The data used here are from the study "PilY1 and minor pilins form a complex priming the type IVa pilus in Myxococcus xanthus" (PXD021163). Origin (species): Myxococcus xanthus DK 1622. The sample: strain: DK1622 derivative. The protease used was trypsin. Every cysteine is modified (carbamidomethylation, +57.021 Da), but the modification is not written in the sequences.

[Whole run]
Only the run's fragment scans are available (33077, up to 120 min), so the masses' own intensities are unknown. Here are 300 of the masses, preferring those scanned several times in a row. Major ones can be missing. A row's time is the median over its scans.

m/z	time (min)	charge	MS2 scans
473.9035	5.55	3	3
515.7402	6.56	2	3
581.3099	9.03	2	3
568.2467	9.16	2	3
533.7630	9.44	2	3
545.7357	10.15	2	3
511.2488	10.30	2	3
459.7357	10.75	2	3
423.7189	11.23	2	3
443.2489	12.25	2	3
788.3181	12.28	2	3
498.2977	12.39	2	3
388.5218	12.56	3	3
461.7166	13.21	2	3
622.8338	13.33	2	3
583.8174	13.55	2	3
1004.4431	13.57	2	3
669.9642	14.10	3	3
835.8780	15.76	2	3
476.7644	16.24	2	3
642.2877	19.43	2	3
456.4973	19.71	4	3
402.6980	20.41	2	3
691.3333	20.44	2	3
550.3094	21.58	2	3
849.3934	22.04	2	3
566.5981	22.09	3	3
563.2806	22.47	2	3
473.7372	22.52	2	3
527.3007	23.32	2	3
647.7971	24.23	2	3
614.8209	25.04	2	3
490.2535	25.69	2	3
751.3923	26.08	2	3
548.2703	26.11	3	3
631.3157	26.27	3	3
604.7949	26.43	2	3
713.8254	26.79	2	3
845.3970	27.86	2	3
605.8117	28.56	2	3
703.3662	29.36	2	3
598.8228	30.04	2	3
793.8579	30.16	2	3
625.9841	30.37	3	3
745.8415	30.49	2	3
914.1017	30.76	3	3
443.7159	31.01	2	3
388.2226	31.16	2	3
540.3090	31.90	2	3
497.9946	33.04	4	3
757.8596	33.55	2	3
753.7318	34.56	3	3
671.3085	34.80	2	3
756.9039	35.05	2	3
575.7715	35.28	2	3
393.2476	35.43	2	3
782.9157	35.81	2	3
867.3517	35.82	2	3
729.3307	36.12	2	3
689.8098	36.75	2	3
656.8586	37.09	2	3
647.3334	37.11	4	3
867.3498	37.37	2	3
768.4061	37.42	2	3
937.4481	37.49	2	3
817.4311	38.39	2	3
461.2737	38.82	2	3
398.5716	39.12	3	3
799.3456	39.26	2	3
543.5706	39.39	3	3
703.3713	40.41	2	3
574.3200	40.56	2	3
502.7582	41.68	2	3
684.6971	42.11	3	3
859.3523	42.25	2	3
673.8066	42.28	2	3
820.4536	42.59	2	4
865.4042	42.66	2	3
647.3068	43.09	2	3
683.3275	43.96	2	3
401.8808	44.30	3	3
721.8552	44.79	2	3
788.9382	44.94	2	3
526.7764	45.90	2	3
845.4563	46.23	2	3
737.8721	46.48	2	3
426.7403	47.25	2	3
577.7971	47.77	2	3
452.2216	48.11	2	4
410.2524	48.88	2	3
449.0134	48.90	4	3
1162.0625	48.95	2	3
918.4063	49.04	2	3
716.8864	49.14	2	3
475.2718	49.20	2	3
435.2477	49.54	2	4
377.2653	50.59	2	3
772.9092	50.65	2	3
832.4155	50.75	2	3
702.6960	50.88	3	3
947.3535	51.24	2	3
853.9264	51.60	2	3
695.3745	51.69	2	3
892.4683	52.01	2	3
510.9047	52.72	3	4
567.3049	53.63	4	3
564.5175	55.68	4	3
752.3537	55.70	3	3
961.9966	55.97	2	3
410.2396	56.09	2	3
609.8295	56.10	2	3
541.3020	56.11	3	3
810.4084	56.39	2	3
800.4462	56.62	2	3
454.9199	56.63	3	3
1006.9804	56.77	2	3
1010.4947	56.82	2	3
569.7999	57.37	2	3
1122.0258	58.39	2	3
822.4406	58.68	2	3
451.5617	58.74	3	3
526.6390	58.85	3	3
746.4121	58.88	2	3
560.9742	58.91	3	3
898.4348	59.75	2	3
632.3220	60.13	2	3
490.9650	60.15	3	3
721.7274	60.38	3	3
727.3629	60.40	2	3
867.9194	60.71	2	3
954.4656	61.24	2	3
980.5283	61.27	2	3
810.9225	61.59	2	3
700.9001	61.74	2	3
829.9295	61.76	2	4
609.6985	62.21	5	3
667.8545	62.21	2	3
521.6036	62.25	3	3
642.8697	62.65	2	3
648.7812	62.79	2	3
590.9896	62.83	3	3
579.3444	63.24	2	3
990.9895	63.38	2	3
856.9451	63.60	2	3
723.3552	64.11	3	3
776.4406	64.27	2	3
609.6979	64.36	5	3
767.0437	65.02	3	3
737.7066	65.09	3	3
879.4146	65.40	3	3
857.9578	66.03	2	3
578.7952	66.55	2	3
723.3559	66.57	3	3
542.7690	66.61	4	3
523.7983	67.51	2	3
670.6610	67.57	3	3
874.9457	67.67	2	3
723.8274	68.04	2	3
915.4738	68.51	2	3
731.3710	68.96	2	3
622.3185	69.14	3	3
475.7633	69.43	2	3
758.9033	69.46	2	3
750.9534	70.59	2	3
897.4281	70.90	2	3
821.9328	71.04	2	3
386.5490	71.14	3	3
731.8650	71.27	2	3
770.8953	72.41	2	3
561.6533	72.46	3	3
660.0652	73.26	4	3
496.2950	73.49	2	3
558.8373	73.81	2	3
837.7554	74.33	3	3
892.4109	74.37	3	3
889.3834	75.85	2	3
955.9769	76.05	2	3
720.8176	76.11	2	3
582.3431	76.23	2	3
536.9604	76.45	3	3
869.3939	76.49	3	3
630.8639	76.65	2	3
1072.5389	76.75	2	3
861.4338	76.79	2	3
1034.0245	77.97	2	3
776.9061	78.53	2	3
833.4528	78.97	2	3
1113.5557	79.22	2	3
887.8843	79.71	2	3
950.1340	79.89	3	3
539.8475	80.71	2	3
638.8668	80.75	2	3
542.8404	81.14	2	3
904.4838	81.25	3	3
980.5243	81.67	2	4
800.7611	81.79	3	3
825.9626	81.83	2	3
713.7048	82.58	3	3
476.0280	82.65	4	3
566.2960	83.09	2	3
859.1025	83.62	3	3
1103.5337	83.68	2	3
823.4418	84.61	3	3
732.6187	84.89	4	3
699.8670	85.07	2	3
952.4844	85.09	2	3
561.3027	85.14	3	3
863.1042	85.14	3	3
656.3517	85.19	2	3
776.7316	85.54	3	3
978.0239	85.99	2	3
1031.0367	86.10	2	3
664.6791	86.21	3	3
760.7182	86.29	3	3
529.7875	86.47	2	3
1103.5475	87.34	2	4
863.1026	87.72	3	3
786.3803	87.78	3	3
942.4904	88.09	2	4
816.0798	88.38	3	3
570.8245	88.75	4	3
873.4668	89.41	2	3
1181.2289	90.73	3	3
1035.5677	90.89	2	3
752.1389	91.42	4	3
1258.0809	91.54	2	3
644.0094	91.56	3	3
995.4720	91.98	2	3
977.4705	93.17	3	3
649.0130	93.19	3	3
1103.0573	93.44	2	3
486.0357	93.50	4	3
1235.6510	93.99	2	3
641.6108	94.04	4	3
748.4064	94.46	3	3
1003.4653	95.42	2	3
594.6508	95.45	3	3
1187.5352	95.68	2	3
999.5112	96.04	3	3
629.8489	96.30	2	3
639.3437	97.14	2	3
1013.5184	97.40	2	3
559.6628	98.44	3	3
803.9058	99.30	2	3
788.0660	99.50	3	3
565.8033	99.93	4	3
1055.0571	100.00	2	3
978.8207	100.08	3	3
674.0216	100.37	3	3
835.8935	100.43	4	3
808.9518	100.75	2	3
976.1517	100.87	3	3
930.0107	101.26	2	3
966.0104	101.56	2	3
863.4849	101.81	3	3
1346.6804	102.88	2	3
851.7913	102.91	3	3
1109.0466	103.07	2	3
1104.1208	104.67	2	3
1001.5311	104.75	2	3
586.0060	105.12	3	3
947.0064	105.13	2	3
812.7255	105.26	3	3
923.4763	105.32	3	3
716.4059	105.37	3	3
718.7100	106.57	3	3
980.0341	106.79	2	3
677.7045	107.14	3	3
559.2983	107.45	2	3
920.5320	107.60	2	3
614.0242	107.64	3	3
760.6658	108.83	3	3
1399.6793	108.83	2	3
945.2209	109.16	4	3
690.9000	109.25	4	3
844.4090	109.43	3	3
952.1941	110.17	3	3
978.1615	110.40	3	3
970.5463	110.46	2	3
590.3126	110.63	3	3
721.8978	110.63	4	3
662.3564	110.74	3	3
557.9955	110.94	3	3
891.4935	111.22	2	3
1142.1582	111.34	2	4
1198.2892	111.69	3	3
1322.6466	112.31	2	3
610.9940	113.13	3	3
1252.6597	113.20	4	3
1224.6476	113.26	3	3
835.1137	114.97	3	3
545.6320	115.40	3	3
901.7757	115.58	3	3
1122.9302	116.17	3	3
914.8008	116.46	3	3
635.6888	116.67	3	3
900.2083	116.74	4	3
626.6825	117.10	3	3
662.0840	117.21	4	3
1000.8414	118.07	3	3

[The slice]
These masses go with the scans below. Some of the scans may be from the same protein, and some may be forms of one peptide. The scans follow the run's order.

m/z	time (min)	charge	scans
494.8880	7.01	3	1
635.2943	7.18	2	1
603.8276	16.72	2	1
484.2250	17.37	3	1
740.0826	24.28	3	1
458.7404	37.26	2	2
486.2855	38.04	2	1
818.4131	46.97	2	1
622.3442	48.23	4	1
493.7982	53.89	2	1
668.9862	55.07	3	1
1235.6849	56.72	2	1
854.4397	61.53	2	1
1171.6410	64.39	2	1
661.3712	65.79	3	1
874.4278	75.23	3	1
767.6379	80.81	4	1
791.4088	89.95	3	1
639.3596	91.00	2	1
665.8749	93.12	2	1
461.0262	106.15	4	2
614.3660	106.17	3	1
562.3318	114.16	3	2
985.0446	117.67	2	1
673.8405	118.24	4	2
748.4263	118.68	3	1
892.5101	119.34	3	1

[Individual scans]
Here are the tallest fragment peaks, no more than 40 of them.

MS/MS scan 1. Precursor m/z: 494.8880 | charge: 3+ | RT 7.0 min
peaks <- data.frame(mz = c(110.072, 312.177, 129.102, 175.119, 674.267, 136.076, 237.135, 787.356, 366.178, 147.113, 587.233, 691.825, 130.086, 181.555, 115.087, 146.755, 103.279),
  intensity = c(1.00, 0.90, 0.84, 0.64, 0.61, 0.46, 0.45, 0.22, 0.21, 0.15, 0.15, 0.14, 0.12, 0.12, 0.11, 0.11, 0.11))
Fragment annotation:
* 175.119 = y1 +R
* 312.177 = y2 +H
* 587.233 = y4 +CD
* 674.267 = y5 +S
* 787.356 = y6 +L
* 110.072 = Imm-H
Sequence: KM[Oxidation]M[Oxidation]TATLSCDHR
ID confidence: 0.90
Source protein: Acetyltransferase component of pyruvate dehydrogenase complex (pdhC, Q1D8Y6)

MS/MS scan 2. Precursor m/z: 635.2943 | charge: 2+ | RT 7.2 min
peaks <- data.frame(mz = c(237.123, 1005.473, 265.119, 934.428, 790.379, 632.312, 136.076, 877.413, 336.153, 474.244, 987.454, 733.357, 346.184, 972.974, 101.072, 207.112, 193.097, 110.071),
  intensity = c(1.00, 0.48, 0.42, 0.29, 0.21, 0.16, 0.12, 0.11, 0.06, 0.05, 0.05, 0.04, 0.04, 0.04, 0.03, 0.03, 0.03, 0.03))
Fragment annotation:
* 346.184 = y3 +GNR
* 474.244 = y5 +GA
* 632.312 = y7 +GT
* 733.357 = y8 +T
* 790.379 = y9 +G
* 877.413 = y10 +S
* 934.428 = y11 +G
* 1005.473 = y12 +A
* 265.119 = b2 +TY
* 336.153 = b3 +A
* 987.454 = y12-H2O
* 237.123 = a2
* 136.076 = Imm-Y
Sequence: TYAGSGTGTGAGNR
ID confidence: 0.99
Source protein: GSPII_E domain/HD domain/response regulator (MXAN_2807, Q1D8J9)

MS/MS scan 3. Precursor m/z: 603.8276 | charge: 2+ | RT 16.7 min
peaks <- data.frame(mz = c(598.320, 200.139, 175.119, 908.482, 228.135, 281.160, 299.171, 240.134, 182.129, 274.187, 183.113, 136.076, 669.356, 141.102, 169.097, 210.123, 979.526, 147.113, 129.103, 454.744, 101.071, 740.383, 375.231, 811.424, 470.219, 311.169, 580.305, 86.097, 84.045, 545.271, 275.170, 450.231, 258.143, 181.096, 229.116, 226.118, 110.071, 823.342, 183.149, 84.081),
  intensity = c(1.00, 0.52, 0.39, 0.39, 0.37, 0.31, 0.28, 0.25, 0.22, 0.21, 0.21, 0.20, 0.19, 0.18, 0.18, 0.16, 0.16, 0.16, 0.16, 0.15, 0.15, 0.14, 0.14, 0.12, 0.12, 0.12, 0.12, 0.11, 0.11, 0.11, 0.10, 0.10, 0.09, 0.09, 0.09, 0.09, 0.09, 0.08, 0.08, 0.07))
Fragment annotation:
* 147.113 = y1 +K
* 275.170 = y2 +Q
* 598.320 = y5 +PPE
* 669.356 = y6 +A
* 740.383 = y7 +A
* 811.424 = y8 +A
* 908.482 = y9 +P
* 454.744 = y9++
* 979.526 = y10 +A
* 228.135 = b2 +QV
* 299.171 = b3 +A
* 129.103 = y1-H2O
* 258.143 = y2-NH3
* 580.305 = y5-H2O
* 210.123 = b2-H2O
* 281.160 = b3-H2O
* 450.231 = b5-NH3
* 101.071 = a1
* 200.139 = a2
* 141.102 = internal AP-CO
* 169.097 = internal AP
* 240.134 = internal APA
* 311.169 = internal APAA
* 84.045 = Imm-E-H2O
* 84.081 = Imm-K-NH3
Sequence: QVAPAAAPPEQK
ID confidence: 0.99
Source protein: Acetyltransferase component of pyruvate dehydrogenase complex (pdhC, Q1D8Y6)

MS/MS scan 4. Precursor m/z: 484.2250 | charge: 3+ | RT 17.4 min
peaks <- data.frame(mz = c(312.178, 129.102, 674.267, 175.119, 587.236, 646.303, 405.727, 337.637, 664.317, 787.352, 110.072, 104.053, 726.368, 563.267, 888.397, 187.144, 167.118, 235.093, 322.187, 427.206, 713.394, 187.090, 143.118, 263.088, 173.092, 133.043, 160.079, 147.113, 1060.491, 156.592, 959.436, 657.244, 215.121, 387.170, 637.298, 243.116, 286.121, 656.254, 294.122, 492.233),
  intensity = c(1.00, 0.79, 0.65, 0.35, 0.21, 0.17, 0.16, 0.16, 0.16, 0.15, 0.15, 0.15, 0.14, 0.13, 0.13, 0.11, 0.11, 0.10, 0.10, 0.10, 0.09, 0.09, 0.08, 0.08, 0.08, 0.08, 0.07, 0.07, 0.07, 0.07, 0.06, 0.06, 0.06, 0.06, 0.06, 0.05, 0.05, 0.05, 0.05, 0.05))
Against scan 1, this peptide measures about 31.99 Da lighter. The peaks in common include scan 1's y1, y2, y4, y5 and y6.
Fragment annotation:
* 175.119 = y1 +R
* 312.178 = y2 +H
* 156.592 = y2++
* 427.206 = y3 +D
* 587.236 = y4 +C
* 294.122 = y4++
* 674.267 = y5 +S
* 337.637 = y5++
* 787.352 = y6 +L
* 888.397 = y7 +T
* 959.436 = y8 +A
* 1060.491 = y9 +T
* 492.233 = b4
* 563.267 = b5 +A
* 664.317 = b6 +T
* 656.254 = y5-H2O
* 657.244 = y5-NH3
* 243.116 = b2-NH3
* 187.090 = b3-H2O++
* 646.303 = b6-H2O
* 173.092 = internal TA
* 235.093 = internal MM-CO
* 263.088 = internal MM
* 104.053 = Imm-M
* 110.072 = Imm-H
* 133.043 = Imm-C(cam)
Sequence: KMMTATLSCDHR
ID confidence: 0.99
Source protein: Acetyltransferase component of pyruvate dehydrogenase complex (pdhC, Q1D8Y6)

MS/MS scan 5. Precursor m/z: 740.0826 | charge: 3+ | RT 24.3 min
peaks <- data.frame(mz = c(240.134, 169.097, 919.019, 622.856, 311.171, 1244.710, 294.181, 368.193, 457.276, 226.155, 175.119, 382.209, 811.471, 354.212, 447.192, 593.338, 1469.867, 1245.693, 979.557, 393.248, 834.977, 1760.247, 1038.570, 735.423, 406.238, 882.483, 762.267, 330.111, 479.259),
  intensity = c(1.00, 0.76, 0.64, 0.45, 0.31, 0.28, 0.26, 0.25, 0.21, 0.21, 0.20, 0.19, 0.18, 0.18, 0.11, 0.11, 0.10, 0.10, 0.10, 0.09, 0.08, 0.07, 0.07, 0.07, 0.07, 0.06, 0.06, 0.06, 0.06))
Fragment annotation:
* 457.276 = y5
* 811.471 = y8 +PEK
* 406.238 = y8++
* 979.557 = y10 +PA
* 1244.710 = y13 +PPA
* 622.856 = y13++
* 735.423 = y15++ +PK
* 834.977 = y17++ +AQ
* 919.019 = y19++ +PA
* 240.134 = b3 +AAP
* 311.171 = b4 +A
* 382.209 = b5 +A
* 479.259 = b6 +P
* 354.212 = a5
* 169.097 = internal AP
* 226.155 = internal PK
* 368.193 = internal PAAQ
* 593.338 = internal PAAQPK
Sequence: AAPAAPAAQPKPPAPAPEKPAAAK
ID confidence: 0.90
Source protein: Acetyltransferase component of pyruvate dehydrogenase complex (pdhC, Q1D8Y6)

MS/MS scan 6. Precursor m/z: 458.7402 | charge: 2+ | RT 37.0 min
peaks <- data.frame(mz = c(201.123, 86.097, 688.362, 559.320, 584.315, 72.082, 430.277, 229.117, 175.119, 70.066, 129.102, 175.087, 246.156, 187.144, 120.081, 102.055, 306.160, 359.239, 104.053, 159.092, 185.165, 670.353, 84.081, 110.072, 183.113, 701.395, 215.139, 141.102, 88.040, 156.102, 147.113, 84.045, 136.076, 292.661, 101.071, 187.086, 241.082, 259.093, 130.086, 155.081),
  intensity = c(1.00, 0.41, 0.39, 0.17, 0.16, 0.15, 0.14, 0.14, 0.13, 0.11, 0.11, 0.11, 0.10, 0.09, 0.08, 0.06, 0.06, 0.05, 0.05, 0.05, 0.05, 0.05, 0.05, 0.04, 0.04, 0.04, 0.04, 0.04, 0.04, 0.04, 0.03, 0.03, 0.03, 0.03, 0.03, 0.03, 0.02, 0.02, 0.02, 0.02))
Fragment annotation:
* 175.119 = y1 +R
* 246.156 = y2 +A
* 359.239 = y3 +L
* 430.277 = y4 +A
* 559.320 = y5 +E
* 688.362 = y6 +E
* 229.117 = b2 +DI
* 670.353 = y6-H2O
* 88.040 = a1
* 201.123 = a2
* 241.082 = internal EE-H2O
* 259.093 = internal EE
* 84.045 = Imm-E-H2O
* 86.097 = Imm-L/I
* 102.055 = Imm-E
Sequence: DIEEALAR
ID confidence: 0.99
Source protein: Acetyltransferase component of pyruvate dehydrogenase complex (pdhC, Q1D8Y6)

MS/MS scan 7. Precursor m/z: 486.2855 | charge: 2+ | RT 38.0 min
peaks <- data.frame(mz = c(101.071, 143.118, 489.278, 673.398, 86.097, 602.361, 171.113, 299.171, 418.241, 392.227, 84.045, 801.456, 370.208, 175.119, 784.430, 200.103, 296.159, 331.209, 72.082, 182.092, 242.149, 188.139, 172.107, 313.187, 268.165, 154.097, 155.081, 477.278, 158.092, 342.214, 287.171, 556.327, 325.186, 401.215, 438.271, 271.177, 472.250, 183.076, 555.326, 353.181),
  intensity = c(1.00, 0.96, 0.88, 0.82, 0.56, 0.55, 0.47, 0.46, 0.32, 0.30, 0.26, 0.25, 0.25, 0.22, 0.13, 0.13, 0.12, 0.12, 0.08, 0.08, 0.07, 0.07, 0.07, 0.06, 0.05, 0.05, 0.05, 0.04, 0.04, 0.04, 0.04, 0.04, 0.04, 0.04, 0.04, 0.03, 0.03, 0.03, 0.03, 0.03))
Fragment annotation:
* 175.119 = y1 +R
* 331.209 = y3 +GV
* 418.241 = y4 +S
* 489.278 = y5 +A
* 602.361 = y6 +I
* 673.398 = y7 +A
* 801.456 = y8 +Q
* 171.113 = b2 +GL
* 299.171 = b3 +Q
* 370.208 = b4 +A
* 158.092 = y1-NH3
* 401.215 = y4-NH3
* 472.250 = y5-NH3
* 784.430 = y8-NH3
* 392.227 = y8-H2O++
* 353.181 = b4-NH3
* 143.118 = a2
* 271.177 = a3
* 342.214 = a4
* 477.278 = prec-H2O++
* 172.107 = internal QA-CO
* 200.103 = internal QA
* 242.149 = internal LQ
* 313.187 = internal LQA
* 72.082 = Imm-V
* 84.045 = Imm-Q-NH3
* 86.097 = Imm-L/I
* 101.071 = Imm-Q
Sequence: GLQAIASGVR
ID confidence: 0.99
Source protein: Acetyltransferase component of pyruvate dehydrogenase complex (pdhC, Q1D8Y6)

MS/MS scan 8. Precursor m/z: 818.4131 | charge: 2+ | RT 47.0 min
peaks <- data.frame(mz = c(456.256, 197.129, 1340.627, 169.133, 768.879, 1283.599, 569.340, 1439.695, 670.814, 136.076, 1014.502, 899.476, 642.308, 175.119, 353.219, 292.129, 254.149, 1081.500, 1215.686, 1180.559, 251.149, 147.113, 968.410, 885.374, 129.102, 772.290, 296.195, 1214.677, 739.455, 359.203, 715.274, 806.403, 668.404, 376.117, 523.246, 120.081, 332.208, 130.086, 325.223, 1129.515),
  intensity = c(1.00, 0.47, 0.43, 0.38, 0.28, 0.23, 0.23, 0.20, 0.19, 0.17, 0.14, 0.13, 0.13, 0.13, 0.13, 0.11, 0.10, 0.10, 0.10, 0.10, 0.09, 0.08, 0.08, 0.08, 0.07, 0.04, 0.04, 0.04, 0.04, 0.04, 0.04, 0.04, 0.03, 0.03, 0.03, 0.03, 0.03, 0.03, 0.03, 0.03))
Fragment annotation:
* 175.119 = y1 +R
* 359.203 = y3 +PS
* 456.256 = y4 +P
* 569.340 = y5 +L
* 668.404 = y6 +V
* 739.455 = y7 +A
* 899.476 = y8 +C
* 1014.502 = y9 +D
* 1129.515 = y10 +D
* 1283.599 = y12 +PG
* 642.308 = y12++
* 1340.627 = y13 +G
* 670.814 = y13++
* 1439.695 = y14 +V
* 768.879 = y15++ +P
* 197.129 = b2 +VP
* 296.195 = b3 +V
* 353.219 = b4 +G
* 968.410 = b10
* 1180.559 = b12 +VL
* 169.133 = a2
* 325.223 = a4
* 254.149 = internal PVG
Sequence: VPVGPGDDCAVLPPSR
ID confidence: 0.99
Source protein: Thiamine-monophosphate kinase (thiL, Q1CXQ9)

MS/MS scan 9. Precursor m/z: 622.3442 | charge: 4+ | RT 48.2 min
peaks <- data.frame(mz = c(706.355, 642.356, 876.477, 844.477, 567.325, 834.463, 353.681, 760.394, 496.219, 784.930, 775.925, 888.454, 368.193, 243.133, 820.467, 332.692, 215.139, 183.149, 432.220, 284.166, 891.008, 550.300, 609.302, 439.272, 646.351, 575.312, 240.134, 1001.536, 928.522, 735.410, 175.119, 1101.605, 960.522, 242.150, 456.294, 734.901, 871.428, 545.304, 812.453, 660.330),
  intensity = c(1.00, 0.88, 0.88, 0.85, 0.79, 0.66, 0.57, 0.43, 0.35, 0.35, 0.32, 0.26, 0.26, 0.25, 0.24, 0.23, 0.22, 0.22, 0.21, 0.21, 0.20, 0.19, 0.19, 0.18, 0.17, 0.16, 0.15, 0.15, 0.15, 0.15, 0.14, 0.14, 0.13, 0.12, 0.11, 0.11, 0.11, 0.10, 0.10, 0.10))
Fragment annotation:
* 175.119 = y1 +R
* 496.219 = y4 +SSM[Oxidation]
* 609.302 = y5 +L
* 706.355 = y6 +P
* 353.681 = y6++
* 876.477 = y16++
* 960.522 = y18++ +PA
* 567.325 = b6
* 284.166 = b6++
* 332.692 = b7++ +P
* 735.410 = b8 +A
* 784.930 = b16++
* 834.463 = b17++ +V
* 891.008 = b18++ +L
* 432.220 = y4-CH4SO
* 545.304 = y5-CH4SO
* 642.356 = y6-CH4SO
* 1001.536 = y9-H2O
* 844.477 = y16-CH4SO++
* 928.522 = y18-CH4SO++
* 550.300 = b6-NH3
* 775.925 = b16-H2O++
* 240.134 = internal APA
* 368.193 = internal PAAQ
Sequence: KAPAAQPAPGVRPEPTVLPLSSM[Oxidation]R
ID confidence: 0.90
Source protein: Acetyltransferase component of pyruvate dehydrogenase complex (pdhC, Q1D8Y6)

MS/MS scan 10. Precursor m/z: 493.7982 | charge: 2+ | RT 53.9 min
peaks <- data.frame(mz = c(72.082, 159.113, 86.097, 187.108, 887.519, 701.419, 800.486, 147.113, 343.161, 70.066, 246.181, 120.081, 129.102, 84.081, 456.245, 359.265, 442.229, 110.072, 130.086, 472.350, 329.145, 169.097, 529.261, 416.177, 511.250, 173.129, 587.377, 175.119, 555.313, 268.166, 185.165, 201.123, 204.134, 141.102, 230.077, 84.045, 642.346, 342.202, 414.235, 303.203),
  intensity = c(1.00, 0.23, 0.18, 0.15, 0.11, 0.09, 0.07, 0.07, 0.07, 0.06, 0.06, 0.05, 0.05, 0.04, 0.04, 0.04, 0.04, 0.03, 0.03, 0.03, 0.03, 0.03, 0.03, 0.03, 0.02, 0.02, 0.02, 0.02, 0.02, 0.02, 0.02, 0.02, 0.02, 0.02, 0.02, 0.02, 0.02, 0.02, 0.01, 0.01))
Fragment annotation:
* 147.113 = y1 +K
* 246.181 = y2 +V
* 359.265 = y3 +I
* 472.350 = y4 +L
* 587.377 = y5 +D
* 701.419 = y6 +N
* 800.486 = y7 +V
* 887.519 = y8 +S
* 187.108 = b2 +VS
* 129.102 = y1-H2O
* 130.086 = y1-NH3
* 169.097 = b2-H2O
* 268.166 = b3-H2O
* 159.113 = a2
* 230.077 = internal ND
* 329.145 = internal VND
* 342.202 = internal DLI
* 343.161 = internal NDL
* 416.177 = internal SVND
* 442.229 = internal VNDL
* 456.245 = internal NDLI
* 72.082 = Imm-V
* 84.081 = Imm-K-NH3
* 86.097 = Imm-L/I
Sequence: VSVNDLIVK
ID confidence: 0.99
Source protein: Acetyltransferase component of pyruvate dehydrogenase complex (pdhC, Q1D8Y6)

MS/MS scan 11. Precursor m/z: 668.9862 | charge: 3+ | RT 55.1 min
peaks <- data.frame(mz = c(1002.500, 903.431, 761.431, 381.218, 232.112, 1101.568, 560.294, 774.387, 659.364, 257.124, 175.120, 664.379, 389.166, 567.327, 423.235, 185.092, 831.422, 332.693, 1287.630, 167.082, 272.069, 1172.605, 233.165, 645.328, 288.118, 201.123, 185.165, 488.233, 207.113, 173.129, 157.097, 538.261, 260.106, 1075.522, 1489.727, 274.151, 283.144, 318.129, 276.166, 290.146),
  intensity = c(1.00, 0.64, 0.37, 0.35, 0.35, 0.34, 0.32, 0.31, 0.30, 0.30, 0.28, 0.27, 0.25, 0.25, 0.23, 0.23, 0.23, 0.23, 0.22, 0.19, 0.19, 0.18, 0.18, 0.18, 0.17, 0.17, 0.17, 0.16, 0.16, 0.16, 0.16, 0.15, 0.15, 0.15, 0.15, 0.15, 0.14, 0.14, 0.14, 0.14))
Fragment annotation:
* 175.120 = y1 +R
* 276.166 = y2 +T
* 423.235 = y3 +F
* 560.294 = y4 +H
* 659.364 = y5 +V
* 774.387 = y6 +D
* 903.431 = y7 +E
* 1002.500 = y8 +V
* 1101.568 = y9 +V
* 1172.605 = y10 +A
* 1287.630 = y11 +D
* 1489.727 = y13 +TT
* 257.124 = b3 +GAQ
* 173.129 = internal VT-CO
* 201.123 = internal VT
* 232.112 = internal CV-CO
* 260.106 = internal CV
* 288.118 = internal TDA
* 318.129 = internal TTD
* 389.166 = internal TTDA
Sequence: GAQCVTTDAVVEDVHFTR
ID confidence: 0.99
Source protein: Thiamine-monophosphate kinase (thiL, Q1CXQ9)

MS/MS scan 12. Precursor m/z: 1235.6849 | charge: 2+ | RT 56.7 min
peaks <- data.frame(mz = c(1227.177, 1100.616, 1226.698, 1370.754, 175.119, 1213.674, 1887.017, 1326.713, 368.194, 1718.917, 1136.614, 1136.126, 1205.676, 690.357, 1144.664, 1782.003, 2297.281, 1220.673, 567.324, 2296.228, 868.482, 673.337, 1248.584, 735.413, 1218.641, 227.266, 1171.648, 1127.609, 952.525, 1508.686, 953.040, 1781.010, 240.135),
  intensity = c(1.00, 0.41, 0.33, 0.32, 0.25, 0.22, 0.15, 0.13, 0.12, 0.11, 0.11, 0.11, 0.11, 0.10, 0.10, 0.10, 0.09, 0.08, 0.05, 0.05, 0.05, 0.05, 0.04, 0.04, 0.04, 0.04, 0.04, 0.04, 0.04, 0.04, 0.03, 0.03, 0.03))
Relative to scan 9, the neutral mass is about 15.99 Da lighter. The peaks in common include that scan's b6, b8 and y1. Shifted by that mass, divided by the ion's charge: that scan's y6 to 690.357, y16++ to 868.482, y18++ to 952.525.
Fragment annotation:
* 175.119 = y1 +R
* 690.357 = y6
* 1100.616 = y10
* 1326.713 = y12 +PE
* 868.482 = y16++
* 952.525 = y18++ +PA
* 1136.126 = y22++
* 1171.648 = y23++ +A
* 567.324 = b6
* 735.413 = b8 +PA
* 1144.664 = b12
* 1370.754 = b14 +PE
* 1781.010 = b18
* 2296.228 = b23
* 673.337 = y6-NH3
* 1718.917 = y16-NH3
* 1887.017 = y18-NH3
* 1127.609 = y22-NH3++
* 1226.698 = prec-H2O++
* 1227.177 = prec-NH3++
* 240.135 = internal APA
* 368.194 = internal PAAQ
Sequence: KAPAAQPAPGVRPEPTVLPLSSMR
ID confidence: 0.90
Source protein: Acetyltransferase component of pyruvate dehydrogenase complex (pdhC, Q1D8Y6)

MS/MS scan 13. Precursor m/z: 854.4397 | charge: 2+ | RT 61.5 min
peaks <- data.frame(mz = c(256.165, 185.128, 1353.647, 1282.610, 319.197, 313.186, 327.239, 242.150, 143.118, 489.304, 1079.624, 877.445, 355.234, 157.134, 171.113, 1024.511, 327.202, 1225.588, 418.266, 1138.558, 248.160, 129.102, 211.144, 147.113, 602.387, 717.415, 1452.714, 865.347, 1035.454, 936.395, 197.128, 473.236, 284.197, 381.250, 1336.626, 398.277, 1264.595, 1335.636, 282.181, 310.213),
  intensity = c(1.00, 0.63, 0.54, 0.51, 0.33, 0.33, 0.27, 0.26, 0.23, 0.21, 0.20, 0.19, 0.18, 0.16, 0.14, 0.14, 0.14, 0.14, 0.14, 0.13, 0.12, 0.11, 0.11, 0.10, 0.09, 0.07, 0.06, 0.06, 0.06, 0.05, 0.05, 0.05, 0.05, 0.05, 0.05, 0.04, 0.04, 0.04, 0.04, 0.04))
Fragment annotation:
* 147.113 = y1 +K
* 248.160 = y2 +T
* 319.197 = y3 +A
* 418.266 = y4 +V
* 489.304 = y5 +A
* 602.387 = y6 +I
* 717.415 = y7 +D
* 877.445 = y8 +C
* 1024.511 = y9 +F
* 1138.558 = y10 +N
* 1225.588 = y11 +S
* 1282.610 = y12 +G
* 1353.647 = y13 +A
* 1452.714 = y14 +V
* 185.128 = b2 +IA
* 256.165 = b3 +A
* 355.234 = b4 +V
* 129.102 = y1-H2O
* 1264.595 = y12-H2O
* 1335.636 = y13-H2O
* 1336.626 = y13-NH3
* 157.134 = a2
* 327.239 = a4
* 143.118 = internal AV-CO
* 171.113 = internal AV
* 242.150 = internal AAV
* 284.197 = internal IAV
* 313.186 = internal AAVA
Sequence: IAAVAGSNFCDIAVATK
ID confidence: 0.99
Source protein: N-acetyl-gamma-glutamyl-phosphate reductase (argC, Q1D259)

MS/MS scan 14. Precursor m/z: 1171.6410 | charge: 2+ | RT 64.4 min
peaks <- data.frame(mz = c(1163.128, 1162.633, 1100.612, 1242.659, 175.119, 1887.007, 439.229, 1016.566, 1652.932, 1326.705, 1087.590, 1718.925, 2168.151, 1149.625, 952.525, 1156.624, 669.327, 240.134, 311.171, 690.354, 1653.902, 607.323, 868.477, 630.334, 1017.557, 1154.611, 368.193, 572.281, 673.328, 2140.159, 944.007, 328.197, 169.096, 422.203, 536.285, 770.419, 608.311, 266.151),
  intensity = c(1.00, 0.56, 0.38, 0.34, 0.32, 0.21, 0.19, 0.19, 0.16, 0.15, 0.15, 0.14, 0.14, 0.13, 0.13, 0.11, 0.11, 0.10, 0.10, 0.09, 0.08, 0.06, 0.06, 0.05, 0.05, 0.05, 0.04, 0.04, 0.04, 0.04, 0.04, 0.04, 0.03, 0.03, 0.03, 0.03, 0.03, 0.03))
Against scan 12, this peptide measures about 128.09 Da lighter. The peaks in common include scan 12's y1, y6, y10, y12, y16++ and y18++. Shifted by that mass: scan 12's b6 to 439.229 (b5 here), b8 to 607.323 (b7 here), b12 to 1016.566 (b11 here), b14 to 1242.659 (b13 here), b18 to 1652.932 (b17 here).
Fragment annotation:
* 175.119 = y1 +R
* 690.354 = y6
* 1100.612 = y10
* 1326.705 = y12 +PE
* 868.477 = y16++
* 952.525 = y18++ +PA
* 1087.590 = y21++ +AAQ
* 169.096 = b2 +AP
* 240.134 = b3 +A
* 311.171 = b4 +A
* 439.229 = b5 +Q
* 536.285 = b6 +P
* 607.323 = b7 +A
* 1016.566 = b11
* 1242.659 = b13 +PE
* 770.419 = b16++ +PTV
* 1652.932 = b17 +L
* 2168.151 = b22
* 673.328 = y6-NH3
* 1718.925 = y16-NH3
* 1887.007 = y18-NH3
* 944.007 = y18-NH3++
* 422.203 = b5-NH3
* 2140.159 = a22
* 1162.633 = prec-H2O++
* 1163.128 = prec-NH3++
* 266.151 = internal PAP
* 368.193 = internal PAAQ
Sequence: APAAQPAPGVRPEPTVLPLSSMR
ID confidence: 0.99
Source protein: Acetyltransferase component of pyruvate dehydrogenase complex (pdhC, Q1D8Y6)

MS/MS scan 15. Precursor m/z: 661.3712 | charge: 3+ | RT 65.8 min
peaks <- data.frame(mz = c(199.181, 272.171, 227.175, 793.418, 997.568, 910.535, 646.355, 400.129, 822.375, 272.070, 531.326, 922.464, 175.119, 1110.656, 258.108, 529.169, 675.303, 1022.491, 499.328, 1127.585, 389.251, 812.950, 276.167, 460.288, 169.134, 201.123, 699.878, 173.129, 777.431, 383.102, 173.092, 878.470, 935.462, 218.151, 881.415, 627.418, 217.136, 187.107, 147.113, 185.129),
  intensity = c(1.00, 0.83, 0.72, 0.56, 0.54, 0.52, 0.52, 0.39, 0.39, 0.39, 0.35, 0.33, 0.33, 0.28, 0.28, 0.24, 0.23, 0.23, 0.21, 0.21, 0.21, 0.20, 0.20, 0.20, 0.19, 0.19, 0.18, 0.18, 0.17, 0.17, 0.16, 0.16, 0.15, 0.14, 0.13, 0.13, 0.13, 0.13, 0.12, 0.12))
Fragment annotation:
* 147.113 = y1 +K
* 218.151 = y2 +A
* 499.328 = y5 +PAI
* 627.418 = y6 +K
* 910.535 = y9 +PAD
* 997.568 = y10 +S
* 1110.656 = y11 +L
* 777.431 = y16++
* 812.950 = y17++ +A
* 878.470 = y18++ +M
* 227.175 = b2 +LL
* 201.123 = y2-NH3
* 199.181 = a2
Sequence: LLMAGATDVLSPADKPAIAK
ID confidence: 0.99
Source protein: GSPII_E domain/HD domain/response regulator (MXAN_2807, Q1D8J9)

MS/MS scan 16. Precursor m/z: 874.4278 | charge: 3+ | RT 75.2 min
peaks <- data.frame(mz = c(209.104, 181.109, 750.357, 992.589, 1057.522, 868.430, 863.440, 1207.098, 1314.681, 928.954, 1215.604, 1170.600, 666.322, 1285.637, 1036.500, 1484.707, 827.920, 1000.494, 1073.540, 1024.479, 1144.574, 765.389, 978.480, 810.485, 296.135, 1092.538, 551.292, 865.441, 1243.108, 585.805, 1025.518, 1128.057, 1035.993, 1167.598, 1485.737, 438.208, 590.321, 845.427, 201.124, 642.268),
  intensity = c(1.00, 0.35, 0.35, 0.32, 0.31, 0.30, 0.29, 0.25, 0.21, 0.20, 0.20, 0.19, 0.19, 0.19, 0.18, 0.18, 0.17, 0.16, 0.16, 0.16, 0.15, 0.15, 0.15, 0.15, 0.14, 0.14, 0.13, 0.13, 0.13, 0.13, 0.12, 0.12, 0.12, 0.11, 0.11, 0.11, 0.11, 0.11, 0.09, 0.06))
Fragment annotation:
* 590.321 = y6
* 750.357 = y7 +C
* 863.440 = y8 +L
* 1000.494 = y9 +H
* 1057.522 = y10 +G
* 1170.600 = y11 +L
* 585.805 = y11++
* 1285.637 = y12 +D
* 1484.707 = y14 +AQ
* 827.920 = y16++ +GL
* 928.954 = y18++ +SD
* 978.480 = y19++ +V
* 1035.993 = y20++ +D
* 1092.538 = y21++ +L
* 1128.057 = y22++ +A
* 1207.098 = y24++ +SA
* 209.104 = b2 +HA
* 296.135 = b3 +S
* 438.208 = b5 +AA
* 551.292 = b6 +L
* 666.322 = b7 +D
* 765.389 = b8 +V
* 1024.479 = b11 +SDG
* 845.427 = y8-H2O
* 181.109 = a2
* 868.430 = prec-H2O+++
* 1036.500 = y20++ isotope
Sequence: HASAALDVSDGLAQDLGHLCTASGVR
ID confidence: 0.99
Source protein: Thiamine-monophosphate kinase (thiL, Q1CXQ9)

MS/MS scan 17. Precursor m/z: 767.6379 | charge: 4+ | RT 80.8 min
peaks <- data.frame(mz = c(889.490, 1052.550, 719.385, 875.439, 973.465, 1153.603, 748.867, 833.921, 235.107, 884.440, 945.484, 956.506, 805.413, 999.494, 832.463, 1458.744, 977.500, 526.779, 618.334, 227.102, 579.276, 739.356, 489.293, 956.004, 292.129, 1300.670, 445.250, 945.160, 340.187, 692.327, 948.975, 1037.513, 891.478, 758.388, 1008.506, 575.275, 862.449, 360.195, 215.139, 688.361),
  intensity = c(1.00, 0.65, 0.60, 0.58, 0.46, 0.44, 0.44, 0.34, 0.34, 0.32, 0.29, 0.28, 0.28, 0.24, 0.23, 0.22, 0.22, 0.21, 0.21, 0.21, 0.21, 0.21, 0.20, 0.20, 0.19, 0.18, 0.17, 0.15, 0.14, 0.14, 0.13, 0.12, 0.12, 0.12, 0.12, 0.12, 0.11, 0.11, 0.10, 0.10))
Fragment annotation:
* 489.293 = y3 +WKR
* 618.334 = y4 +E
* 719.385 = y5 +T
* 360.195 = y5++
* 832.463 = y6 +L
* 889.490 = y7 +G
* 445.250 = y7++
* 1052.550 = y8 +Y
* 526.779 = y8++
* 1153.603 = y9 +T
* 1300.670 = y10 +F
* 1458.744 = y12 +GT
* 956.004 = y16++
* 945.160 = y25+++
* 235.107 = b2 +YA
* 292.129 = b3 +G
* 739.356 = b7
* 973.465 = b9 +PH
* 579.276 = b11++ +PS
* 692.327 = b13++ +PE
* 748.867 = b14++ +L
* 805.413 = b15++ +L
* 833.921 = b16++ +G
* 884.440 = b17++ +T
* 1008.506 = b19++ +FT
* 875.439 = b17-H2O++
* 948.975 = b18-H2O++
* 999.494 = b19-H2O++
* 215.139 = internal LT
* 227.102 = internal PE
* 340.187 = internal PEL
* 956.506 = y16++ isotope
Sequence: YAGAYGRPHPSPELLGTFTYGLTEWKR
ID confidence: 0.99
Source protein: N-acetyl-gamma-glutamyl-phosphate reductase (argC, Q1D259)

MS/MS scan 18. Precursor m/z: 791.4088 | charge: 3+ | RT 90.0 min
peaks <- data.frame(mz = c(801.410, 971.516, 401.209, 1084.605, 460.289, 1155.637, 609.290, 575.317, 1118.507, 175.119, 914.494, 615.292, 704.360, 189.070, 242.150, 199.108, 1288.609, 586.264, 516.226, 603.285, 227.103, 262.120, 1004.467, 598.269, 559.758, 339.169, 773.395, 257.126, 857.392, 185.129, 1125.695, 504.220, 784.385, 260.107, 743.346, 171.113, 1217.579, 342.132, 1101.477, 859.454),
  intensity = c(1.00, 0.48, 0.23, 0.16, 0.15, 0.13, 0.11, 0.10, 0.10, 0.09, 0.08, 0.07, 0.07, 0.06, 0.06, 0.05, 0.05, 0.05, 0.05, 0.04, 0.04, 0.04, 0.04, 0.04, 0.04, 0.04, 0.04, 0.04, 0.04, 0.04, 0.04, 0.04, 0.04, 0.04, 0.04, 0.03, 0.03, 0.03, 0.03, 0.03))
Fragment annotation:
* 175.119 = y1 +R
* 460.289 = y4 +TAL
* 575.317 = y5 +D
* 704.360 = y6 +E
* 801.410 = y7 +P
* 401.209 = y7++
* 914.494 = y8 +L
* 971.516 = y9 +G
* 1084.605 = y10 +L
* 1155.637 = y11 +A
* 189.070 = b2 +GM
* 260.107 = b3 +A
* 516.226 = b6 +GQA
* 615.292 = b7 +V
* 743.346 = b8 +Q
* 857.392 = b9 +N
* 1004.467 = b10 +F
* 1118.507 = b11 +N
* 1217.579 = b12 +V
* 1288.609 = b13 +A
* 784.385 = y7-NH3
* 598.269 = b7-NH3
* 1101.477 = b11-NH3
* 171.113 = internal AV
* 185.129 = internal AL
* 199.108 = internal PE-CO
* 227.103 = internal PE
* 242.150 = internal ALG
* 257.126 = internal AGQ
* 262.120 = internal NF
* 342.132 = internal PED
* 504.220 = internal QNFN
Sequence: GMAGQAVQNFNVALGLPEDTALR
ID confidence: 0.99
Source protein: N-acetyl-gamma-glutamyl-phosphate reductase (argC, Q1D259)

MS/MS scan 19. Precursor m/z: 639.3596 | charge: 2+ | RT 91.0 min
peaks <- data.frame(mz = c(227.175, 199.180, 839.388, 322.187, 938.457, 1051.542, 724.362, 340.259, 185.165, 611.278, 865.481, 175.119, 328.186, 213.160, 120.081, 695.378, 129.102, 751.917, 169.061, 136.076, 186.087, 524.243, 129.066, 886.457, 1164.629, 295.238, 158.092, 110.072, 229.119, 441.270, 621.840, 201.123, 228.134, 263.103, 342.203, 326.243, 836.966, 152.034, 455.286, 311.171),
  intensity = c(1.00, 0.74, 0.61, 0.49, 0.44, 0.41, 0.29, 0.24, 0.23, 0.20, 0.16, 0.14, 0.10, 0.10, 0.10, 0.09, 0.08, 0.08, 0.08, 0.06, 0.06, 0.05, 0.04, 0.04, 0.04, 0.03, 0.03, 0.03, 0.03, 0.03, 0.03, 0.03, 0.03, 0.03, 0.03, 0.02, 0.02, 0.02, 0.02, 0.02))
Fragment annotation:
* 175.119 = y1 +R
* 322.187 = y2 +F
* 524.243 = y4 +SD
* 611.278 = y5 +S
* 724.362 = y6 +L
* 839.388 = y7 +D
* 938.457 = y8 +V
* 1051.542 = y9 +L
* 1164.629 = y10 +L
* 227.175 = b2 +LL
* 340.259 = b3 +L
* 158.092 = y1-NH3
* 199.180 = a2
* 185.165 = internal LV-CO
* 201.123 = internal LS
* 213.160 = internal LV
* 229.119 = internal DL
* 263.103 = internal DF
* 326.243 = internal LLV
* 328.186 = internal LVD
* 441.270 = internal LLVD
* 120.081 = Imm-F
Sequence: LLLVDLSSDFR
ID confidence: 0.99
Source protein: N-acetyl-gamma-glutamyl-phosphate reductase (argC, Q1D259)

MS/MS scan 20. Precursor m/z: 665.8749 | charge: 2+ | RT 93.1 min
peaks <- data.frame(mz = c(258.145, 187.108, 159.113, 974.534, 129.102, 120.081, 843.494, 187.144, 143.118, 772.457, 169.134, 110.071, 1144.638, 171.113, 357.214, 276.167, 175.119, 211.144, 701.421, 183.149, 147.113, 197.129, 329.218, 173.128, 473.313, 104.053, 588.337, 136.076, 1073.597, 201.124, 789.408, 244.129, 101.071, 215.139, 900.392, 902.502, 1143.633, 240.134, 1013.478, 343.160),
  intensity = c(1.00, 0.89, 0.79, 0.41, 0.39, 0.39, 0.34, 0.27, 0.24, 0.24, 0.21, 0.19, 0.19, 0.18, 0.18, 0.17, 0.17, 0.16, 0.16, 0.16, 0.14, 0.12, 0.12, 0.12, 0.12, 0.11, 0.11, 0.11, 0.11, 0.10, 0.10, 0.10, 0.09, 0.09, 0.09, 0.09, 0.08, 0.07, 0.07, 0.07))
Fragment annotation:
* 147.113 = y1 +K
* 473.313 = y4 +NLV
* 588.337 = y5 +D
* 701.421 = y6 +L
* 772.457 = y7 +A
* 843.494 = y8 +A
* 974.534 = y9 +M
* 1073.597 = y10 +V
* 1144.638 = y11 +A
* 187.108 = b2 +SV
* 258.145 = b3 +A
* 357.214 = b4 +V
* 129.102 = y1-H2O
* 240.134 = b3-H2O
* 159.113 = a2
* 329.218 = a4
* 143.118 = internal VA-CO
* 171.113 = internal VA
* 343.160 = internal LDN
* 104.053 = Imm-M
Sequence: SVAVMAALDNLVK
ID confidence: 0.99
Source protein: N-acetyl-gamma-glutamyl-phosphate reductase (argC, Q1D259)

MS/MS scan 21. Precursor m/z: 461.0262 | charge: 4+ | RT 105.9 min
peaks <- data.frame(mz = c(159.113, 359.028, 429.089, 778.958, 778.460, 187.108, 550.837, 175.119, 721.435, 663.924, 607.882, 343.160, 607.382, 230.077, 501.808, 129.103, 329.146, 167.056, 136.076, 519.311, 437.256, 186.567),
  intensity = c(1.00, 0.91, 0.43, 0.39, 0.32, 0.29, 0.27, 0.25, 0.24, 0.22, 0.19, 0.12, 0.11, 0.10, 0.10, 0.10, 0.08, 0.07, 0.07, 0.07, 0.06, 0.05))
Fragment annotation:
* 175.119 = y1 +R
* 437.256 = y8++
* 550.837 = y10++ +VK
* 607.382 = y11++ +I
* 663.924 = y12++ +L
* 721.435 = y13++ +D
* 778.460 = y14++ +N
* 519.311 = y14+++
* 187.108 = b2 +VS
* 159.113 = a2
* 230.077 = internal ND
* 329.146 = internal VND
* 343.160 = internal NDL
* 778.958 = y14++ isotope
Sequence: VSVNDLIVKAVAMAVRR
ID confidence: 0.99
Source protein: Acetyltransferase component of pyruvate dehydrogenase complex (pdhC, Q1D8Y6)

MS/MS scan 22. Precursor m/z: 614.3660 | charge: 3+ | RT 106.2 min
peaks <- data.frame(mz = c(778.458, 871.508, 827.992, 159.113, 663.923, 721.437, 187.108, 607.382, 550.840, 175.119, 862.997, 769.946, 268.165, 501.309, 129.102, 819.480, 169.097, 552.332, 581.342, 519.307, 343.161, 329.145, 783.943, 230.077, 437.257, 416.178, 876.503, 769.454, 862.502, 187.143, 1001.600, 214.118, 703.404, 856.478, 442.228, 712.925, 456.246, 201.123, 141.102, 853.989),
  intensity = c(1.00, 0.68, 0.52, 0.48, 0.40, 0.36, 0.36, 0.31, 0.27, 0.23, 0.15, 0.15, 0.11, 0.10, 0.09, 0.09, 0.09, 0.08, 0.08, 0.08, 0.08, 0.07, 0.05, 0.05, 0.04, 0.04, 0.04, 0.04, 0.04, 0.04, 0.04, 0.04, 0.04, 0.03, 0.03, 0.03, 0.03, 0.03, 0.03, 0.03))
The same neutral mass as scan 21, at another charge and at about the same time. The peaks in common include scan 21's y1, y8++, y10++, y11++, y12++, y13++, y14++ and y14+++.
Fragment annotation:
* 175.119 = y1 +R
* 703.404 = y6
* 437.257 = y8++ +AV
* 1001.600 = y9 +K
* 501.309 = y9++
* 550.840 = y10++ +V
* 607.382 = y11++ +I
* 663.923 = y12++ +L
* 721.437 = y13++ +D
* 778.458 = y14++ +N
* 519.307 = y14+++
* 827.992 = y15++ +V
* 552.332 = y15+++
* 871.508 = y16++ +S
* 581.342 = y16+++
* 187.108 = b2 +VS
* 856.478 = y8-NH3
* 712.925 = y13-NH3++
* 769.454 = y14-H2O++
* 769.946 = y14-NH3++
* 819.480 = y15-NH3++
* 862.502 = y16-H2O++
* 862.997 = y16-NH3++
* 169.097 = b2-H2O
* 268.165 = b3-H2O
* 159.113 = a2
* 214.118 = internal VN
* 230.077 = internal ND
* 329.145 = internal VND
* 343.161 = internal NDL
* 416.178 = internal SVND
* 442.228 = internal VNDL
* 456.246 = internal NDLI
Sequence: VSVNDLIVKAVAMAVRR
ID confidence: 0.99
Source protein: Acetyltransferase component of pyruvate dehydrogenase complex (pdhC, Q1D8Y6)

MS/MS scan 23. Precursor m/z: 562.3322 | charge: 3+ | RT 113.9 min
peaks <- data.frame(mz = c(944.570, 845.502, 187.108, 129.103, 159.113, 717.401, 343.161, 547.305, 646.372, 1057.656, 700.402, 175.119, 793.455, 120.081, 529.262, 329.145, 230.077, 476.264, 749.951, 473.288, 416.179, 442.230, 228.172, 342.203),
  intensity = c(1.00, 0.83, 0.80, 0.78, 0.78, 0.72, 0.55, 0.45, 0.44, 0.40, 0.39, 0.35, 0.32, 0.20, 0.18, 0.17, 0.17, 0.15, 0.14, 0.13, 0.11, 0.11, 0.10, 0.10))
Compared with scan 21, this peptide measures about 156.10 Da lighter. Shared peaks include scan 21's b2 and y1. Moved by the same mass, divided by the ion's charge: that scan's y14++ to 700.402 (y13++ here).
Fragment annotation:
* 175.119 = y1 +R
* 476.264 = y4 +MAV
* 547.305 = y5 +A
* 646.372 = y6 +V
* 717.401 = y7 +A
* 845.502 = y8 +K
* 944.570 = y9 +V
* 1057.656 = y10 +I
* 700.402 = y13++ +NDL
* 749.951 = y14++ +V
* 793.455 = y15++ +S
* 187.108 = b2 +VS
* 159.113 = a2
* 228.172 = internal VK
* 230.077 = internal ND
* 329.145 = internal VND
* 342.203 = internal DLI
* 343.161 = internal NDL
* 416.179 = internal SVND
* 442.230 = internal VNDL
Sequence: VSVNDLIVKAVAMAVR
ID confidence: 0.99
Source protein: Acetyltransferase component of pyruvate dehydrogenase complex (pdhC, Q1D8Y6)

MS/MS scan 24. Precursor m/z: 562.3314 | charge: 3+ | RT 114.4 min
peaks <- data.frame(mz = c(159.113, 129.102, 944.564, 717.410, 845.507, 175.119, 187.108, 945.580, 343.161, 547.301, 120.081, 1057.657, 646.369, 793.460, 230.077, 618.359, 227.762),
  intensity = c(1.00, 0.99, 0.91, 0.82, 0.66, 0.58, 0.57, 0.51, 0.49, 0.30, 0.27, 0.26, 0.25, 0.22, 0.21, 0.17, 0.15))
Same precursor as scan 23. The peaks in common include that scan's y1, y5, y6, y7, y8, y9, y10 and y15++.
Fragment annotation:
* 175.119 = y1 +R
* 547.301 = y5
* 646.369 = y6 +V
* 717.410 = y7 +A
* 845.507 = y8 +K
* 944.564 = y9 +V
* 1057.657 = y10 +I
* 793.460 = y15++
* 187.108 = b2 +VS
* 159.113 = a2
* 230.077 = internal ND
* 343.161 = internal NDL
Sequence: VSVNDLIVKAVAMAVR
ID confidence: 0.99
Source protein: Acetyltransferase component of pyruvate dehydrogenase complex (pdhC, Q1D8Y6)

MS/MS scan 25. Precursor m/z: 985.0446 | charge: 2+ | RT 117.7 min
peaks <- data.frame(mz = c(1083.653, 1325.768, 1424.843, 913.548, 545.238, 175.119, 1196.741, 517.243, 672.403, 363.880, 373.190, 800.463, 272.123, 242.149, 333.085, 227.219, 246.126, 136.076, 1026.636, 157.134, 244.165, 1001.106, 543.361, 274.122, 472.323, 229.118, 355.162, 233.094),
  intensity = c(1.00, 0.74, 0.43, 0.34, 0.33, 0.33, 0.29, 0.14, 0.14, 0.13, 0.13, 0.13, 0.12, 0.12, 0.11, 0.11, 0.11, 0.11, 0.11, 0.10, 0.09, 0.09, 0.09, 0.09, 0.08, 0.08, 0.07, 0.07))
Fragment annotation:
* 175.119 = y1 +R
* 472.323 = y4 +ALL
* 543.361 = y5 +A
* 672.403 = y6 +E
* 800.463 = y7 +Q
* 913.548 = y8 +L
* 1026.636 = y9 +L
* 1083.653 = y10 +G
* 1196.741 = y11 +L
* 1325.768 = y12 +E
* 1424.843 = y13 +V
* 272.123 = b3 +VGD
* 545.238 = b5 +CL
* 517.243 = a5
* 229.118 = internal VE
* 242.149 = internal LQ
* 246.126 = internal CL-CO
* 274.122 = internal CL
* 333.085 = internal GDC
* 373.190 = internal CLV
Sequence: VGDCLVELGLLQEAALLR
ID confidence: 0.99
Source protein: GSPII_E domain/HD domain/response regulator (MXAN_2807, Q1D8J9)

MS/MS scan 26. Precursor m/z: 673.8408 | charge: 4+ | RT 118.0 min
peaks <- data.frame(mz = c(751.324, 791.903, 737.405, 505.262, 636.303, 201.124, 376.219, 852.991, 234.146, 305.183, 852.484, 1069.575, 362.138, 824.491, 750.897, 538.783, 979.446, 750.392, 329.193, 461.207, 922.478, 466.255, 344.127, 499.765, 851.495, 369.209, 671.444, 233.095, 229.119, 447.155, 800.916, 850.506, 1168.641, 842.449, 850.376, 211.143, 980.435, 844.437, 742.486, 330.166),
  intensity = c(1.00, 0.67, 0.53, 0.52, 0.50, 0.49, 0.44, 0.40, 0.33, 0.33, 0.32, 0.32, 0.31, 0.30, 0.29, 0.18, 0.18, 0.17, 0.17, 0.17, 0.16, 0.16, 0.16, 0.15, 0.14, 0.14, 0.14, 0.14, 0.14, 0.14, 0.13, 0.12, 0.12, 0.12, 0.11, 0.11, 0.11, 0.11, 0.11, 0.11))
Fragment annotation:
* 234.146 = y2 +SK
* 305.183 = y3 +A
* 376.219 = y4 +A
* 505.262 = y5 +E
* 636.303 = y6 +M
* 751.324 = y7 +D
* 979.446 = y9 +EV
* 233.095 = b2 +MT
* 362.138 = b3 +E
* 461.207 = b4 +V
* 842.449 = b8
* 538.783 = b10++ +PH
* 750.392 = b13++ +FYL
* 800.916 = b14++ +T
* 344.127 = b3-H2O
* 922.478 = b9-NH3
* 791.903 = b14-H2O++
* 201.124 = internal EV-CO
* 229.119 = internal EV
* 330.166 = internal TEV
* 447.155 = internal DMEA
* 750.897 = b13++ isotope
Sequence: MTEVKPGVPHFYLTIEVDMEAASK
ID confidence: 0.99
Source protein: Acetyltransferase component of pyruvate dehydrogenase complex (pdhC, Q1D8Y6)
Likely also present: SDARLNLIDAVLSALHGPR, charge 3, m/z 673.38; its peaks: y3 329.193, y4 466.255, y7 737.405, b11 1168.641

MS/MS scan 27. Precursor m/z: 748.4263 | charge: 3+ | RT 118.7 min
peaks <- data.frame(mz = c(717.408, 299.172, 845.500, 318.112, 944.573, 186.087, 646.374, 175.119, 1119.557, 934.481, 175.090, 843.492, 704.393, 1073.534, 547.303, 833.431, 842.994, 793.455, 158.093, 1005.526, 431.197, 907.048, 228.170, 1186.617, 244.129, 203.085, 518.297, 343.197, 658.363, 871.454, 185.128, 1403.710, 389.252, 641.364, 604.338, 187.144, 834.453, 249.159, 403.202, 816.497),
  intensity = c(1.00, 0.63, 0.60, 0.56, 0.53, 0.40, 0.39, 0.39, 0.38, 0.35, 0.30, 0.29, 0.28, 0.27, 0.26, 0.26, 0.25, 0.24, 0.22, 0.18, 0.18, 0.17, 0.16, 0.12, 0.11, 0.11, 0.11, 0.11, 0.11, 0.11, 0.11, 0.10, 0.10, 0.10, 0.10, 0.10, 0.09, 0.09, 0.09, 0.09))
Against scan 23, this peptide measures about 558.28 Da heavier. Shared peaks include scan 23's y1, y5, y6, y7, y8, y9 and y15++.
Fragment annotation:
* 175.119 = y1 +R
* 547.303 = y5
* 646.374 = y6 +V
* 717.408 = y7 +A
* 845.500 = y8 +K
* 944.573 = y9 +V
* 793.455 = y15++
* 842.994 = y16++ +V
* 907.048 = y17++ +K
* 203.085 = b2 +AM
* 318.112 = b3 +D
* 431.197 = b4 +L
* 658.363 = b6 +KV
* 1073.534 = b10
* 1186.617 = b11 +L
* 158.093 = y1-NH3
* 175.090 = a2
* 403.202 = a4
* 228.170 = internal KV
* 843.492 = y16++ isotope
Sequence: AMDLKVSVNDLIVKAVAMAVR
ID confidence: 0.99
Source protein: Acetyltransferase component of pyruvate dehydrogenase complex (pdhC, Q1D8Y6)
Likely also present: NAIVSGVVVGNINATESVELTR, charge 3, m/z 748.07; its peaks: b2 186.087, b3 299.172, y3 389.252, y4 518.297, b7 641.364, y6 704.393, y8 934.481, y9 1005.526, y13 1403.710

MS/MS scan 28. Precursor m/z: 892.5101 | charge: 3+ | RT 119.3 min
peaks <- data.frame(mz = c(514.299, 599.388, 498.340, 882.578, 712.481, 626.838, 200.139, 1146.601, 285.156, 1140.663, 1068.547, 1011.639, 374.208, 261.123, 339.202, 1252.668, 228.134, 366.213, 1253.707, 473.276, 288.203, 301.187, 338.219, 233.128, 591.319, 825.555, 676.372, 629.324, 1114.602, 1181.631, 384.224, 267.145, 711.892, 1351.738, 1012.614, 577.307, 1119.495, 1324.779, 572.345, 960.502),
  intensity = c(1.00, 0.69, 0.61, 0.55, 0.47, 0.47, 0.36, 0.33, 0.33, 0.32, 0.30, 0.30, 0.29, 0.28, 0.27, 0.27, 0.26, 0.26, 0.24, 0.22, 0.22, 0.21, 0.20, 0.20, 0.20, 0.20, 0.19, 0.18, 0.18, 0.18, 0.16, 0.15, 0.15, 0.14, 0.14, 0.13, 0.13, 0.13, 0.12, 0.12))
Fragment annotation:
* 288.203 = y2 +LR
* 498.340 = y4 +PI
* 599.388 = y5 +T
* 825.555 = y7 +LI
* 882.578 = y8 +G
* 1140.663 = y10 +EE
* 1324.779 = y12 +AL
* 1068.547 = b10
* 1181.631 = b11 +I
* 591.319 = b11++
* 1252.668 = b12 +A
* 626.838 = b12++
* 1351.738 = b13 +V
* 676.372 = b13++
* 711.892 = b14++ +A
* 200.139 = internal VQ-CO
* 228.134 = internal VQ
Sequence: VVQFHSVDVGIAVALEEGLITPILR
ID confidence: 0.99
Source protein: Acetyltransferase component of pyruvate dehydrogenase complex (pdhC, Q1D8Y6)

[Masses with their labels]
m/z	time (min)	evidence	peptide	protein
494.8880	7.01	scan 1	KM[Oxidation]M[Oxidation]TATLSCDHR	pdhC
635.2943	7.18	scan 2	TYAGSGTGTGAGNR	GSPII_E domain/HD domain/response regulator (Q1D8J9)
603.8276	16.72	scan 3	QVAPAAAPPEQK	pdhC
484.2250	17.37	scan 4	KMMTATLSCDHR	pdhC
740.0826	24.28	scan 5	AAPAAPAAQPKPPAPAPEKPAAAK	pdhC
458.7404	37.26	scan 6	DIEEALAR	pdhC
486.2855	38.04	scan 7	GLQAIASGVR	pdhC
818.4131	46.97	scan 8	VPVGPGDDCAVLPPSR	thiL
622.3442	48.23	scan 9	KAPAAQPAPGVRPEPTVLPLSSM[Oxidation]R	pdhC
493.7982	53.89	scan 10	VSVNDLIVK	pdhC
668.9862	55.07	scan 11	GAQCVTTDAVVEDVHFTR	thiL
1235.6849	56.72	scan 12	KAPAAQPAPGVRPEPTVLPLSSMR	pdhC
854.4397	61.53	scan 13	IAAVAGSNFCDIAVATK	argC
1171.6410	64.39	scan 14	APAAQPAPGVRPEPTVLPLSSMR	pdhC
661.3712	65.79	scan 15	LLMAGATDVLSPADKPAIAK	GSPII_E domain/HD domain/response regulator (Q1D8J9)
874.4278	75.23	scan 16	HASAALDVSDGLAQDLGHLCTASGVR	thiL
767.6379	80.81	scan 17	YAGAYGRPHPSPELLGTFTYGLTEWKR	argC
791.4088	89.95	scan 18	GMAGQAVQNFNVALGLPEDTALR	argC
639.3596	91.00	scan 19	LLLVDLSSDFR	argC
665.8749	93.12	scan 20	SVAVMAALDNLVK	argC
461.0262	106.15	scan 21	VSVNDLIVKAVAMAVRR	pdhC
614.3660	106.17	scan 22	VSVNDLIVKAVAMAVRR	pdhC
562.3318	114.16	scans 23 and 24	VSVNDLIVKAVAMAVR	pdhC
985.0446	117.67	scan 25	VGDCLVELGLLQEAALLR	GSPII_E domain/HD domain/response regulator (Q1D8J9)
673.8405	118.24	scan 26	MTEVKPGVPHFYLTIEVDMEAASK	pdhC
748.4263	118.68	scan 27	AMDLKVSVNDLIVKAVAMAVR	pdhC
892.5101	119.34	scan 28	VVQFHSVDVGIAVALEEGLITPILR	pdhC

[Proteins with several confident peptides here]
- Scans 1, 3, 4, 5, 6, 7, 9, 10, 12, 14, 21, 22, 23, 24, 26, 27 and 28: 13 peptides of Acetyltransferase component of pyruvate dehydrogenase complex (pdhC, Q1D8Y6). These scans cover residues 88-99, 205-228, 274-281, 291-314, 321-344, 351-372, 385-409, 415-424 and 490-501 of its 527 residues.
- Scans 2, 15 and 25: 3 peptides of GSPII_E domain/HD domain/response regulator (MXAN_2807, Q1D8J9). These scans cover residues 34-51, 180-193 and 526-545 of its 660 residues.
- Scans 8, 11 and 16: 3 peptides of Thiamine-monophosphate kinase (thiL, Q1CXQ9). These scans cover residues 20-53 and 198-223 of its 315 residues.
- Scans 13, 17, 18, 19 and 20: 5 peptides of N-acetyl-gamma-glutamyl-phosphate reductase (argC, Q1D259). These scans cover residues 105-115, 122-148, 295-311 and 314-349 of its 355 residues.